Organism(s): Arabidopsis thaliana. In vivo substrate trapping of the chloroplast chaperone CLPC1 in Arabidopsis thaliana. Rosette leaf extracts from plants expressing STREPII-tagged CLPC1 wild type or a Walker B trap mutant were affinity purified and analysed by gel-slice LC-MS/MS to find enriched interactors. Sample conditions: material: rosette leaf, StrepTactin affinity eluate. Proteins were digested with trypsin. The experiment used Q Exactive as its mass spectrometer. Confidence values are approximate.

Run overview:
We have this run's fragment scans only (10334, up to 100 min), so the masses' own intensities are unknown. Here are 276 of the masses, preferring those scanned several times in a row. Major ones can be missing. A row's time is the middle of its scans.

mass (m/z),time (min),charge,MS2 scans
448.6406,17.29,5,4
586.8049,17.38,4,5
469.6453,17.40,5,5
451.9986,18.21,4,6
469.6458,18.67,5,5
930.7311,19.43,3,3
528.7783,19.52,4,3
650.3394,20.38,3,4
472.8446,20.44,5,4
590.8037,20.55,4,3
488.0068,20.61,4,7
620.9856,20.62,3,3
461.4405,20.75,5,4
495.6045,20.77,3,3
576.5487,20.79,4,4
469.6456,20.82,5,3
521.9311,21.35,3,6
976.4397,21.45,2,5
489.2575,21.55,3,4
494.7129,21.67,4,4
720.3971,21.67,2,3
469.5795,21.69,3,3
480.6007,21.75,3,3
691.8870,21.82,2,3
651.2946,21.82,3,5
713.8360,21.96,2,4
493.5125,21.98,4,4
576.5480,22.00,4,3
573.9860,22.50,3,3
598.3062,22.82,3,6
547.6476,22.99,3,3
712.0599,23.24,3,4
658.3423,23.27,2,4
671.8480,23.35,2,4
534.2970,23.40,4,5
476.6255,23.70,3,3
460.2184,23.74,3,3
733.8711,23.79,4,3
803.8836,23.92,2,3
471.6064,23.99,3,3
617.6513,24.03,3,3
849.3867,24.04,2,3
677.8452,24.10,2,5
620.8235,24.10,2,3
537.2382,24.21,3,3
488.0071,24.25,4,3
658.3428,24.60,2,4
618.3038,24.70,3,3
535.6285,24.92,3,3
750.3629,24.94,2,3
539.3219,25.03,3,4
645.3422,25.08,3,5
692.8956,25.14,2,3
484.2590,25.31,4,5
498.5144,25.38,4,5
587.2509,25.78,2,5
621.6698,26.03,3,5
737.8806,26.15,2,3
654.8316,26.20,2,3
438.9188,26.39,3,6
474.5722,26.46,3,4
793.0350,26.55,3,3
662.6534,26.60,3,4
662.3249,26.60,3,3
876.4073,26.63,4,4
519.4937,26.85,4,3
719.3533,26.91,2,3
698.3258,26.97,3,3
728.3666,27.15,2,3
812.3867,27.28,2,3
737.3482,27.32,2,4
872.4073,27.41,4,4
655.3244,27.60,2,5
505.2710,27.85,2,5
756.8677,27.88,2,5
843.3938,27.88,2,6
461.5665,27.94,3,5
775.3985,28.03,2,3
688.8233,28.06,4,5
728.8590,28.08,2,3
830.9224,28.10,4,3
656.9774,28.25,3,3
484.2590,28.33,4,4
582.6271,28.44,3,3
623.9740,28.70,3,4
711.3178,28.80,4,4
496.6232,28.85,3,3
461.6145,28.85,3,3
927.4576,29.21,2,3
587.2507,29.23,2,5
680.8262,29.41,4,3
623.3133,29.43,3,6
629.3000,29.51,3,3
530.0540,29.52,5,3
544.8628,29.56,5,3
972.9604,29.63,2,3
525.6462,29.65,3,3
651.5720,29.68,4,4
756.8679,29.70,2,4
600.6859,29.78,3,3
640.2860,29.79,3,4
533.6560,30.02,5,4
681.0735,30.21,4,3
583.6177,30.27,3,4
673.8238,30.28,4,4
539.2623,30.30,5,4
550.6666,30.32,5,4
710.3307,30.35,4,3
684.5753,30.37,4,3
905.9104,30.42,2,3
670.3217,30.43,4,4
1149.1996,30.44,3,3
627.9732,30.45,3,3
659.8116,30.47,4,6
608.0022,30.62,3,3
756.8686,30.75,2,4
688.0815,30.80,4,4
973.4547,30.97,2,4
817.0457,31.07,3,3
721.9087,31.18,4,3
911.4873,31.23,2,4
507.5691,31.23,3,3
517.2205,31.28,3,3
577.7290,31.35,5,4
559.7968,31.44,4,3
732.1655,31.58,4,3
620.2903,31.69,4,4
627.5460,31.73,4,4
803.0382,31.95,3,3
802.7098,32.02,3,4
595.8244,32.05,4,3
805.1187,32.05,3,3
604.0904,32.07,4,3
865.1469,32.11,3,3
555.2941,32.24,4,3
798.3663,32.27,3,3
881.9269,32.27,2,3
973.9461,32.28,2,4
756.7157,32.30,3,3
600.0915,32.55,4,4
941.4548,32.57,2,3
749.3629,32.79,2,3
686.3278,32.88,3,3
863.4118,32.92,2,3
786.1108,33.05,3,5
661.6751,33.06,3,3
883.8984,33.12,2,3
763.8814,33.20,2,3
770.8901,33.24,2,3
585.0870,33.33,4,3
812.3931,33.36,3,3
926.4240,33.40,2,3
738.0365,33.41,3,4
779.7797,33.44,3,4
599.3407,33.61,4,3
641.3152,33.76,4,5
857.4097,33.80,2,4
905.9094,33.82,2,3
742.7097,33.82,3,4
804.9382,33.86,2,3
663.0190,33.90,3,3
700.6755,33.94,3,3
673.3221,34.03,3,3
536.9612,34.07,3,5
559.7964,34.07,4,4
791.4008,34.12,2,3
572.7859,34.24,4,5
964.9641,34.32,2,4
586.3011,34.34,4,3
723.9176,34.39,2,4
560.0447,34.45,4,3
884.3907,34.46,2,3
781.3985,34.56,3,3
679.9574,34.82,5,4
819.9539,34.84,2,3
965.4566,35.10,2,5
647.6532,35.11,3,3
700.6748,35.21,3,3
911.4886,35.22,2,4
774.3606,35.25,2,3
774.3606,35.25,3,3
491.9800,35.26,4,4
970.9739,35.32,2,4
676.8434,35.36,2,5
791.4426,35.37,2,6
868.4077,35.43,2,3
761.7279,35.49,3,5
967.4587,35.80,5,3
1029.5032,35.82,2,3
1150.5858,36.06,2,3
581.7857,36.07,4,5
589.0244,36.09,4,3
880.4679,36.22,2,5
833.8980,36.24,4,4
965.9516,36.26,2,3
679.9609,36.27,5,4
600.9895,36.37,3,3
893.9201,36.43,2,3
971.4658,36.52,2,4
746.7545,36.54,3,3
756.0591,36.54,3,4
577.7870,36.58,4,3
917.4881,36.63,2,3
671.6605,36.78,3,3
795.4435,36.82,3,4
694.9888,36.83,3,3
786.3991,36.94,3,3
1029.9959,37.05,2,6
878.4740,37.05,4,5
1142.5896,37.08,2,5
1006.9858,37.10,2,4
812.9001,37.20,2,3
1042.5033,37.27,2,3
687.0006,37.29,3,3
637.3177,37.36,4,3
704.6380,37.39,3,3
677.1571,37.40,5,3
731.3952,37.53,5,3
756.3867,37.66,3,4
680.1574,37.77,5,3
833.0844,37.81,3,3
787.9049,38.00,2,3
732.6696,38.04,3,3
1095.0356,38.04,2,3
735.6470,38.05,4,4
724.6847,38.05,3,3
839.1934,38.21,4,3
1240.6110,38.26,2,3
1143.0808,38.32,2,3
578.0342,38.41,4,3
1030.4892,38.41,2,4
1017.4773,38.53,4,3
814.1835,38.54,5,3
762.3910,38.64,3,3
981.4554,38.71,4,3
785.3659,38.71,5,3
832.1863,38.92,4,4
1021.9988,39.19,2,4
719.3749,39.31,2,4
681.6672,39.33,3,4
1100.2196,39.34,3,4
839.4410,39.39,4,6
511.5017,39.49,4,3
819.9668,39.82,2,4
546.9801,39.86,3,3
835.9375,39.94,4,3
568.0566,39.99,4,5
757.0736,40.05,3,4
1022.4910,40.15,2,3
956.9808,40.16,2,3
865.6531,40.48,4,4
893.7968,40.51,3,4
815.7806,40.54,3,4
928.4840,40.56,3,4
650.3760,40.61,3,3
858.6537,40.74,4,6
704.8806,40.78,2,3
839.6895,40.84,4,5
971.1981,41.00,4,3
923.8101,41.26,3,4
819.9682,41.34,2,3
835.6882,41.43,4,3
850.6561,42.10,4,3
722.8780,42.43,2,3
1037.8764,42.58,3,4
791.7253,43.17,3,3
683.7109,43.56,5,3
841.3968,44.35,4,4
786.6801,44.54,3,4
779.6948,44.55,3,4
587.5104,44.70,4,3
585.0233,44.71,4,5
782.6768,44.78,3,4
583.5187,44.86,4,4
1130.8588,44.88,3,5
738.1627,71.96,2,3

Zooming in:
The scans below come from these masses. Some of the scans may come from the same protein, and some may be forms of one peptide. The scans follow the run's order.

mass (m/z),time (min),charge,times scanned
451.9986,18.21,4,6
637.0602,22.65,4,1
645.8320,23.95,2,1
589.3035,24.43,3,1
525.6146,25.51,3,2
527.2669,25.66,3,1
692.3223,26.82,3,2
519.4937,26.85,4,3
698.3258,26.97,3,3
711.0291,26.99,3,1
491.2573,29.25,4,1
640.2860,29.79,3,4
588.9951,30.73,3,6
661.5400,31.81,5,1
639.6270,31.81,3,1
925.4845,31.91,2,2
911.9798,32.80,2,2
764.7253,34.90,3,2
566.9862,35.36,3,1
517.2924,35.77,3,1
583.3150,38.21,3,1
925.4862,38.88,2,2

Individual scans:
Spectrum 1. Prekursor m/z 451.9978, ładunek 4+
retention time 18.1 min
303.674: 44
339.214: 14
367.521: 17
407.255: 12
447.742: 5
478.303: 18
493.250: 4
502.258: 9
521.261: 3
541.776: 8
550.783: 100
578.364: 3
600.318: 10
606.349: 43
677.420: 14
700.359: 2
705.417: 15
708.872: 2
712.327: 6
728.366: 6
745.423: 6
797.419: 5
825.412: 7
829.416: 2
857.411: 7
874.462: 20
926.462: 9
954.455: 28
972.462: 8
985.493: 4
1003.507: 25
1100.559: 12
Marked peaks: 745.42 [y6], 874.46 [y7], 1003.51 [y8], 502.26 [y8²⁺], 1100.56 [y9], 550.78 [y9²⁺], 367.52 [y9³⁺], 600.32 [y10²⁺], 407.26 [b3], 606.35 [b5], 705.42 [b6], 708.87 [b12²⁺], 985.49 [y8-H2O], 493.25 [y8-H2O²⁺], 541.78 [y9-H2O²⁺], 700.36 [b12-NH3²⁺], 677.42 [a6], 447.74 [p-NH3⁴⁺], 712.33 [int PEEARE]
Peptide: LRHAQVPEEARELEK
Estimated probability: 99%

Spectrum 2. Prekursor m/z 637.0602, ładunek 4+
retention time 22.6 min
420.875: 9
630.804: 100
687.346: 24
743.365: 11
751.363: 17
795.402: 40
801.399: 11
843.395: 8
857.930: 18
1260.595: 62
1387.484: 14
Marked peaks: -
Peptide: unknown

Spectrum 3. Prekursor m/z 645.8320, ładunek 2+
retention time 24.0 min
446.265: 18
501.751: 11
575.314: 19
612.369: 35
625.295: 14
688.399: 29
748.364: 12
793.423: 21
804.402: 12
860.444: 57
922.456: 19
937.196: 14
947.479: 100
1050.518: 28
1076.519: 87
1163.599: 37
Marked peaks: 575.31 [y5], 688.40 [y6], 860.44 [y8], 947.48 [y9], 1076.52 [y10]
Peptide: LTESGDIETIGR
Estimated probability: 99%

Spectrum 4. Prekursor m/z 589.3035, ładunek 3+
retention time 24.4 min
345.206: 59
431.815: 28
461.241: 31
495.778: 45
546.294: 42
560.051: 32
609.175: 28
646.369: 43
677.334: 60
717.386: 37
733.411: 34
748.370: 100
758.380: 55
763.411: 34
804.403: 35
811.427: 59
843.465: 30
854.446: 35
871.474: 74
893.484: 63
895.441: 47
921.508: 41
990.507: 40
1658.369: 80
Marked peaks: 546.29 [y5], 677.33 [y6], 748.37 [y7], 895.44 [y8], 717.39 [y13²⁺], 811.43 [y15²⁺], 758.38 [b8], 871.47 [b9], 990.51 [y9-H2O], 854.45 [b9-NH3]
Peptide: GSTSTRPAIFAMSNPTK
Estimated probability: 90%

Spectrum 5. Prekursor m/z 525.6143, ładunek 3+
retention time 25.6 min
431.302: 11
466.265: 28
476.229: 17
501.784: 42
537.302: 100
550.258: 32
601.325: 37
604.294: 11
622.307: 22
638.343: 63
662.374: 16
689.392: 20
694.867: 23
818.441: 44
Marked peaks: 689.39 [y5], 818.44 [y6], 466.27 [y7²⁺], 501.78 [y8²⁺], 537.30 [y9²⁺], 601.33 [y10²⁺]
Peptide: (pyro)-QYVQAALEEEKKR
Estimated probability: 99%

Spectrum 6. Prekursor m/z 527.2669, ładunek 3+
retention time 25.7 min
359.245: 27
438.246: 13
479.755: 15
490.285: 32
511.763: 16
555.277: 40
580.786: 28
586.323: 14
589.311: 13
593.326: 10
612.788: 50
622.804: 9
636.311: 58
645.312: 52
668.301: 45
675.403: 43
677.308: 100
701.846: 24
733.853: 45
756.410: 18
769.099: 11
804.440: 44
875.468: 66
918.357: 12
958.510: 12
Marked peaks: 359.25 [y3], 490.29 [y4], 675.40 [y5], 804.44 [y6], 875.47 [y7], 438.25 [y7²⁺], 511.76 [y8²⁺], 555.28 [y9²⁺], 612.79 [y10²⁺], 677.31 [y11²⁺], 733.85 [y12²⁺], 958.51 [y8-CH4SO], 645.31 [y11-CH4SO²⁺], 668.30 [y11-H2O²⁺]
Peptide: LLEDSM(ox)AEK(cam)MLAR
Estimated probability: 70%

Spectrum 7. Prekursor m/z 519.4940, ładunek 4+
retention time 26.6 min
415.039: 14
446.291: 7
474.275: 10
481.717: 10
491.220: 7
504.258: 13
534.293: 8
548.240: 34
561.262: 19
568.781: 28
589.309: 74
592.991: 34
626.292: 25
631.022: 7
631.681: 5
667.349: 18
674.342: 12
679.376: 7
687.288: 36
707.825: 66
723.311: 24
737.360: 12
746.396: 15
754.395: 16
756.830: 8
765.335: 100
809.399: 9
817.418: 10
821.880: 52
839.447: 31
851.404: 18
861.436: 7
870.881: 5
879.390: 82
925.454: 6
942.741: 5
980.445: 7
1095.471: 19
Marked peaks: -
Peptide: none found

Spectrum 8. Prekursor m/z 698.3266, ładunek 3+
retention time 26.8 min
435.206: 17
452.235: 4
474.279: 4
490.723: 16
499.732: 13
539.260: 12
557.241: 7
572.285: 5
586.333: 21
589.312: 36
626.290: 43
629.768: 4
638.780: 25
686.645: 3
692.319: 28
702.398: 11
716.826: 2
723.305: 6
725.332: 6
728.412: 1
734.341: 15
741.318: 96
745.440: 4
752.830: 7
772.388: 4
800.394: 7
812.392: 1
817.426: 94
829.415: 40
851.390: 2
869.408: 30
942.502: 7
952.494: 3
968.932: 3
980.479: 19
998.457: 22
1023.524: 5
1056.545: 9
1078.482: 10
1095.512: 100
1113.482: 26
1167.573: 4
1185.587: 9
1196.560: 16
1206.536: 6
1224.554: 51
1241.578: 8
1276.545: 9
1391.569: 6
Marked peaks: 539.26 [y4], 626.29 [y5], 741.32 [y6], 869.41 [y7], 435.21 [y7²⁺], 998.46 [y8], 499.73 [y8²⁺], 1113.48 [y9], 557.24 [y9²⁺], 1276.55 [y10], 638.78 [y10²⁺], 1391.57 [y11], 752.83 [y12²⁺], 968.93 [y16²⁺], 474.28 [b4], 589.31 [b5], 702.40 [b6], 817.43 [b7], 980.48 [b8], 1095.51 [b9], 1224.55 [b10], 734.34 [b12²⁺], 723.31 [y6-H2O], 851.39 [y7-H2O], 490.72 [y8-H2O²⁺], 629.77 [y10-H2O²⁺], 572.29 [b5-NH3], 800.39 [b7-NH3], 1078.48 [b9-NH3], 1206.54 [b10-H2O], 725.33 [b12-H2O²⁺], 952.49 [a8], 1196.56 [a10], 692.32 [p-H2O³⁺]
Peptide: RIGFDLDYDEKDSSYNR
Estimated probability: 99%

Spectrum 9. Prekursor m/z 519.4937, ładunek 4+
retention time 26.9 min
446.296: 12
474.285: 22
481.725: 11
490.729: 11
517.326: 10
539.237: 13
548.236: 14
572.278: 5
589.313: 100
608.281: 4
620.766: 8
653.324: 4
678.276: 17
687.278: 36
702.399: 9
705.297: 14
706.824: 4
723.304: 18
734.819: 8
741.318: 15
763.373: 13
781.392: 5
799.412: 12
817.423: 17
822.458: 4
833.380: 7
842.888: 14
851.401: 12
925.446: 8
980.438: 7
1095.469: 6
Marked peaks: 608.28 [y5], 723.30 [y6], 851.40 [y7], 980.44 [y8], 490.73 [y8²⁺], 1095.47 [y9], 548.24 [y9²⁺], 687.28 [y11²⁺], 474.29 [b4], 589.31 [b5], 702.40 [b6], 817.42 [b7], 705.30 [y6-H2O], 833.38 [y7-H2O], 481.73 [y8-H2O²⁺], 539.24 [y9-H2O²⁺], 620.77 [y10-H2O²⁺], 678.28 [y11-H2O²⁺], 734.82 [y12-H2O²⁺], 572.28 [b5-NH3], 799.41 [b7-H2O]
Peptide: RIGFDLDYDEKDS(-h2o)SYNR
Estimated probability: 30%
Could also be: RIGFDLDYDEKDSS(-h2o)YNR (30%); RIGFDLDYDEKD(-h2o)SSYNR (25%)

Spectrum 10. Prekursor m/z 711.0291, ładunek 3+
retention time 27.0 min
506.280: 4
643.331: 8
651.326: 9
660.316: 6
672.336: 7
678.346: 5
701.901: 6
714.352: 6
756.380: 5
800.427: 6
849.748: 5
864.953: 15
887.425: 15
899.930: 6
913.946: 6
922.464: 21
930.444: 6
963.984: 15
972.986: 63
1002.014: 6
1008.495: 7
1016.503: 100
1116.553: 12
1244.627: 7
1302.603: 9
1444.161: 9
Marked peaks: 756.38 [y6], 887.43 [y7], 800.43 [y13²⁺], 864.95 [y14²⁺], 922.46 [y15²⁺], 972.99 [y16²⁺], 1016.50 [y17²⁺], 1116.55 [b10], 1244.63 [b11], 913.95 [y15-NH3²⁺], 963.98 [y16-H2O²⁺]
Peptide: VSTDESDRLLKMEETLHK
Estimated probability: 90%

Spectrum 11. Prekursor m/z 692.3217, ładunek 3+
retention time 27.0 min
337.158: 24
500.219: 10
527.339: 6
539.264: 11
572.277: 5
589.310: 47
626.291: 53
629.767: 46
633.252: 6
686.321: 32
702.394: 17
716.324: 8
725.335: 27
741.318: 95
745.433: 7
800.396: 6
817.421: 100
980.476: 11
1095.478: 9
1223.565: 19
Marked peaks: 539.26 [y4], 626.29 [y5], 741.32 [y6], 1095.48 [y9], 629.77 [y10²⁺], 589.31 [b5], 702.39 [b6], 817.42 [b7], 980.48 [b8], 725.34 [b12²⁺], 572.28 [b5-NH3], 800.40 [b7-NH3], 716.32 [b12-H2O²⁺], 686.32 [p-H2O³⁺]
Peptide: RIGFDLDYD(-h2o)EKDSSYNR
Estimated probability: 25%
Could also be: RIGFDLDYDE(-h2o)KDSSYNR (15%)

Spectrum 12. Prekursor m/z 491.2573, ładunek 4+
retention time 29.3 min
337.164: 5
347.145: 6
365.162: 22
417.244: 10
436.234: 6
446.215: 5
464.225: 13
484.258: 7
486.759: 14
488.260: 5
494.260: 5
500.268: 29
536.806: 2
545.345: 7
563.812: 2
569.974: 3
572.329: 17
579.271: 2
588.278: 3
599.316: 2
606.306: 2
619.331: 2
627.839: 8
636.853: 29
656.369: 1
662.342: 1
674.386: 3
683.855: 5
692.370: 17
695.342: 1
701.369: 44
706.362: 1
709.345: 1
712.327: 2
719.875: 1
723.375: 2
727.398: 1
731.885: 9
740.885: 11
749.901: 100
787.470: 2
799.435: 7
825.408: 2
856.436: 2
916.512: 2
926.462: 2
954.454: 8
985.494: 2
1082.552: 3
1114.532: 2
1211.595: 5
Marked peaks: 417.24 [y3], 545.35 [y4], 674.39 [y5], 787.47 [y6], 916.51 [y7], 536.81 [y8²⁺], 572.33 [y9²⁺], 636.85 [y10²⁺], 701.37 [y11²⁺], 749.90 [y12²⁺], 500.27 [y12³⁺], 799.44 [y13²⁺], 365.16 [b3], 464.23 [b4], 588.28 [b10²⁺], 709.35 [b12²⁺], 656.37 [y5-H2O], 563.81 [y9-NH3²⁺], 627.84 [y10-H2O²⁺], 692.37 [y11-H2O²⁺], 740.89 [y12-H2O²⁺], 347.15 [b3-H2O], 446.22 [b4-H2O], 579.27 [b10-H2O²⁺], 337.16 [a3], 436.23 [a4], 486.76 [p-H2O⁴⁺], 712.33 [int PEEARE]
Peptide: (fo)-HAQVPEEARELEKELR
Estimated probability: 85%

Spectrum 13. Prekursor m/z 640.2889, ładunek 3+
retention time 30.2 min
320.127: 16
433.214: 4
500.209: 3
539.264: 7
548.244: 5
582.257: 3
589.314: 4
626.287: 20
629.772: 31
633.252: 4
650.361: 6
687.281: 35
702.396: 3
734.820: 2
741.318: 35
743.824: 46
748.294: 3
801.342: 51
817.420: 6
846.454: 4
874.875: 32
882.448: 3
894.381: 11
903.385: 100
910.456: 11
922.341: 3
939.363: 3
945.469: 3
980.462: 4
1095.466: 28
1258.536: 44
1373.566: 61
Relative to scan 8, the neutral mass is about 174.11 Da lighter. Shared peaks include scan 8's y4, y5 and y6.
Marked peaks: 539.26 [y4], 626.29 [y5], 741.32 [y6], 1095.47 [y9], 548.24 [y9²⁺], 1258.54 [y10], 629.77 [y10²⁺], 1373.57 [y11], 687.28 [y11²⁺], 743.82 [y12²⁺], 801.34 [y13²⁺], 874.88 [y14²⁺], 903.39 [y15²⁺], 433.21 [b4], 980.46 [y8-H2O], 734.82 [y12-H2O²⁺], 894.38 [y15-H2O²⁺], 320.13 [int GFD]
Peptide: IGFDLDYD(-h2o)EKDSSYNR
Estimated probability: 55%
Could also be: IGFDLDYDE(-h2o)KDSSYNR (30%)

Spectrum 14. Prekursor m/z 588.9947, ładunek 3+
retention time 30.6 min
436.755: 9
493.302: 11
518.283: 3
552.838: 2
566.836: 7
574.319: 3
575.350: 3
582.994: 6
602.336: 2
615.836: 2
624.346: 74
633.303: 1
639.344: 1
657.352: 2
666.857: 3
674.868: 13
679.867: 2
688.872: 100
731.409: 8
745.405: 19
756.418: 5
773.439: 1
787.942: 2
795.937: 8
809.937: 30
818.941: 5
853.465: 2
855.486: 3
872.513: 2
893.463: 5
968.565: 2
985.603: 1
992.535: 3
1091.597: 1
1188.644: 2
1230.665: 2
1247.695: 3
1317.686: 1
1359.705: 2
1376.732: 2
Marked peaks: 518.28 [y4], 633.30 [y5], 893.46 [y7], 992.54 [y8], 1091.60 [y9], 773.44 [b6], 872.51 [b7], 436.76 [b7²⁺], 985.60 [b8], 493.30 [b8²⁺], 566.84 [b9²⁺], 1247.70 [b10], 624.35 [b10²⁺], 1376.73 [b11], 688.87 [b11²⁺], 745.41 [b12²⁺], 809.94 [b13²⁺], 795.94 [y13-H2O²⁺], 657.35 [b5-NH3], 756.42 [b6-NH3], 855.49 [b7-NH3], 968.57 [b8-NH3], 1230.67 [b10-NH3], 615.84 [b10-NH3²⁺], 1359.71 [b11-NH3], 679.87 [b11-H2O²⁺], 582.99 [p-H2O³⁺]
Peptide: RRPYTVVLFDEIEK
Estimated probability: 99%

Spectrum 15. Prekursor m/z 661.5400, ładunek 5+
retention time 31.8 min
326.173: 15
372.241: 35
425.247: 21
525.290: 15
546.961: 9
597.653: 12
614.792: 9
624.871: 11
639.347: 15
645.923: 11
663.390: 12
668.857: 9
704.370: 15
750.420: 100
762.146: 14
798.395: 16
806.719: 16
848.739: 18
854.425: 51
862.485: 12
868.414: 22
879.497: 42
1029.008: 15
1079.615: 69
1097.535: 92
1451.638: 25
Marked peaks: 663.39 [y5], 750.42 [y6], 425.25 [y7²⁺], 668.86 [y11²⁺], 854.43 [y22³⁺], 1097.54 [b20²⁺]
Peptide: M(ox)LAGLLKPDDTEGPDREIPEFNVSYKPQK
Estimated probability: 60%

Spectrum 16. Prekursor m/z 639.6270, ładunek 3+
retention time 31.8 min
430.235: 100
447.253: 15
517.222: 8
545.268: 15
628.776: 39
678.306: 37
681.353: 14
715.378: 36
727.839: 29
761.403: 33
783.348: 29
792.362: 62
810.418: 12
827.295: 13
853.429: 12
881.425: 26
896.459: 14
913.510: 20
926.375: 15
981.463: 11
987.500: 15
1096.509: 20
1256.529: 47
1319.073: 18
Marked peaks: 430.24 [y4], 545.27 [y5], 715.38 [y7], 981.46 [y9], 1096.51 [y10], 1256.53 [y11], 628.78 [y11²⁺], 678.31 [y12²⁺], 727.84 [y13²⁺], 792.36 [y14²⁺], 783.35 [y14-H2O²⁺]
Peptide: FWEVVC(cam)DEHGIDPTGR
Estimated probability: 99%

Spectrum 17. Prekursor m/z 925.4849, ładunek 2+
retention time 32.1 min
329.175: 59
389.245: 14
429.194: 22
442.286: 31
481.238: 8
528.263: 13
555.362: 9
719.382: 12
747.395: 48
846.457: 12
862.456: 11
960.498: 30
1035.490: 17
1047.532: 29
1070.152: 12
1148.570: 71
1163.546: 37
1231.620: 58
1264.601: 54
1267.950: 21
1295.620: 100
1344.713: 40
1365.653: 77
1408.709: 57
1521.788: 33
Marked peaks: 389.25 [y3], 747.40 [y7], 846.46 [y8], 960.50 [y9], 1047.53 [y10], 1148.57 [y11], 1295.62 [y12], 1408.71 [y13], 1521.79 [y14], 1231.62 [y12-CH4SO], 1344.71 [y13-CH4SO]
Peptide: NTLLIM(ox)TSNVGS(fo)SVIEK
Estimated probability: 45%
Could also be: NTLLIM(ox)TSNVGSS(fo)VIEK (45%)

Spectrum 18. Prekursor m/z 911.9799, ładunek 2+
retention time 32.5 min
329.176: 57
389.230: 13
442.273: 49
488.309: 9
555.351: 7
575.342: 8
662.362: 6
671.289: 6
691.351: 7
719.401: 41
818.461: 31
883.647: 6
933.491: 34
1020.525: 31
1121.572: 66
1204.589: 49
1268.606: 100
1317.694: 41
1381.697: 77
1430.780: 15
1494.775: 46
Marked peaks: 488.31 [y4], 575.34 [y5], 719.40 [y7], 818.46 [y8], 933.49 [y9], 1020.53 [y10], 1121.57 [y11], 1268.61 [y12], 1381.70 [y13], 691.35 [y13²⁺], 1494.78 [y14], 555.35 [b5], 1317.69 [y13-CH4SO], 1430.78 [y14-CH4SO]
Peptide: NTLLIM(ox)TSN(deam)VGSSVIEK
Estimated probability: 99%

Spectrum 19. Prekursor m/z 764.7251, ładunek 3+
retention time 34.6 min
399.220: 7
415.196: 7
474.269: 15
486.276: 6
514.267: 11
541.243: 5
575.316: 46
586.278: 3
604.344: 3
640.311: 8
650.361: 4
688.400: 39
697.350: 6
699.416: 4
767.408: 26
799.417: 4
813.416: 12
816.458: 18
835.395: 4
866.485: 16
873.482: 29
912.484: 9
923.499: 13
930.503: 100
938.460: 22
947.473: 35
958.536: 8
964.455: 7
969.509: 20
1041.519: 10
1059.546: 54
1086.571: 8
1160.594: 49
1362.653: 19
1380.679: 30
Marked peaks: 474.27 [y4], 575.32 [y5], 688.40 [y6], 816.46 [y7], 873.48 [y8], 930.50 [y9], 1059.55 [y10], 1160.59 [y11], 1380.68 [y13], 947.47 [y18²⁺], 399.22 [b4], 813.42 [b8], 912.48 [b9], 969.51 [b10], 1362.65 [b13], 938.46 [y18-H2O²⁺], 415.20 [int PPGY], 514.27 [int PPGYV]
Peptide: (fo)-LIGSPPGYVGYTEGGQLTEAVR
Estimated probability: 45%
Could also be: LIGS(fo)PPGYVGYTEGGQLTEAVR (40%)

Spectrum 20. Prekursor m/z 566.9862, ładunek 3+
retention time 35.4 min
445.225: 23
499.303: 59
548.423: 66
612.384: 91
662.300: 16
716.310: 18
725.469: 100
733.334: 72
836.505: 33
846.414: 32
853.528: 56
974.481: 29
Marked peaks: 499.30 [y4], 612.38 [y5], 725.47 [y6], 853.53 [y7], 662.30 [b5], 733.33 [b6], 846.41 [b7], 974.48 [b8], 836.51 [y7-NH3], 716.31 [b6-NH3]
Peptide: KC(cam)PFEAIQIINLPR
Estimated probability: 90%

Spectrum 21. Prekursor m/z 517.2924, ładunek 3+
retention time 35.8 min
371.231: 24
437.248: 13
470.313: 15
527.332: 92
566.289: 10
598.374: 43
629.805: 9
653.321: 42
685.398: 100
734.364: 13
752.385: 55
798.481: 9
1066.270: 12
Marked peaks: 470.31 [y4], 527.33 [y5], 598.37 [y6], 685.40 [y7], 798.48 [y8], 653.32 [b6], 752.39 [b7], 734.36 [b7-H2O], 371.23 [int VISA]
Peptide: SPPIEEVISAGVVPR
Estimated probability: 90%

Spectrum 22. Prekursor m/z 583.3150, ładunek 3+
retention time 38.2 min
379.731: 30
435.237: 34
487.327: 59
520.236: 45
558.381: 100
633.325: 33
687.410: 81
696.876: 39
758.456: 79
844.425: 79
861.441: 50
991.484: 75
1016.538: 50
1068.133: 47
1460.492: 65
Marked peaks: 487.33 [y4], 558.38 [y5], 687.41 [y6], 758.46 [y7], 379.73 [y7²⁺], 1016.54 [y9], 520.24 [b4], 633.33 [b5], 861.44 [b7], 435.24 [y8-H2O²⁺], 844.43 [b7-NH3]
Peptide: (ac)-ADKYIVEEAEALAKR
Estimated probability: 95%

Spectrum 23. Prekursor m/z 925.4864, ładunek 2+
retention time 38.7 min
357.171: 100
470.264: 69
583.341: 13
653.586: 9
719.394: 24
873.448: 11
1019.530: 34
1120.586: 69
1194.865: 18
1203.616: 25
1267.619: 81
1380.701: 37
Marked peaks: 719.39 [y7], 1019.53 [y10], 1120.59 [y11], 1267.62 [y12], 1380.70 [y13], 357.17 [b3], 470.26 [b4], 583.34 [b5], 1203.62 [y12-CH4SO]
Peptide: (fo)-NTLLIM(ox)TSNVGSSVIEK
Estimated probability: 35%

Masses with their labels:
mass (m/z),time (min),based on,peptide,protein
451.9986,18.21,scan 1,LRHAQVPEEARELEK,CLPC1
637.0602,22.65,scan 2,unknown,-
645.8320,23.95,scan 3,LTESGDIETIGR,CCD4
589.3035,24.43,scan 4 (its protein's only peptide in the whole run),GSTSTRPAIFAMSNPTK,NAD-ME1 (rests on one peptide)
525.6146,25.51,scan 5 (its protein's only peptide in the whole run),(pyro)-QYVQAALEEEKKR,EDS1 (rests on one peptide)
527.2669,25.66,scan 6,LLEDSM(ox)AEK(cam)MLAR (uncertain),"CLPC1, if the peptide is right"
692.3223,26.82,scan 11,RIGFDLDYD(-h2o)EKDSSYNR (only a guess),"CLPC1, if the peptide is right"
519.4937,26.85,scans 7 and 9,RIGFDLDYDEKDS(-h2o)SYNR (site uncertain),CLPC1
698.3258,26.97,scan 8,RIGFDLDYDEKDSSYNR,CLPC1
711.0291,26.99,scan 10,VSTDESDRLLKMEETLHK,CLPC1
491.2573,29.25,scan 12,(fo)-HAQVPEEARELEKELR,CLPC1
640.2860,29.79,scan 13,IGFDLDYD(-h2o)EKDSSYNR (site uncertain),CLPC1
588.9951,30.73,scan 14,RRPYTVVLFDEIEK,CLPC1
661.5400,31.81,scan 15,M(ox)LAGLLKPDDTEGPDREIPEFNVSYKPQK (uncertain),"ABCE2, if the peptide is right"
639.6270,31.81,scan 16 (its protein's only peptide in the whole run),FWEVVC(cam)DEHGIDPTGR,TUBB6 (rests on one peptide)
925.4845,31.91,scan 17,NTLLIM(ox)TSNVGS(fo)SVIEK (site uncertain),CLPC1 (or a close relative)
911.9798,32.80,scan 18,NTLLIM(ox)TSN(deam)VGSSVIEK,CLPC1 (or a close relative)
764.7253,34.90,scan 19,(fo)-LIGSPPGYVGYTEGGQLTEAVR (site uncertain),CLPC1 (or a close relative)
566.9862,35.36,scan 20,KC(cam)PFEAIQIINLPR,ABCE2
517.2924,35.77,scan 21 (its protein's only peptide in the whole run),SPPIEEVISAGVVPR,IMPA1 (rests on one peptide)
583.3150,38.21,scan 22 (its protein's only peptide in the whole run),(ac)-ADKYIVEEAEALAKR,CSTF77 (rests on one peptide)
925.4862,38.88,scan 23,(fo)-NTLLIM(ox)TSNVGSSVIEK (only a guess),"CLPC1 (or a close relative), if the peptide is right"

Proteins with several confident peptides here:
- Scans 1, 8, 9, 10, 12, 13, 14, 17, 18 and 19: 8 peptides of Chaperone protein ClpC1, chloroplastic (CLPC1, Q9FI56). These scans cover residues 498-515, 591-608, 686-721, 751-767 and 771-787 of its 929 residues. 2 of the peptides could also come from a close relative. Scans 6, 11 and 23 may belong here too.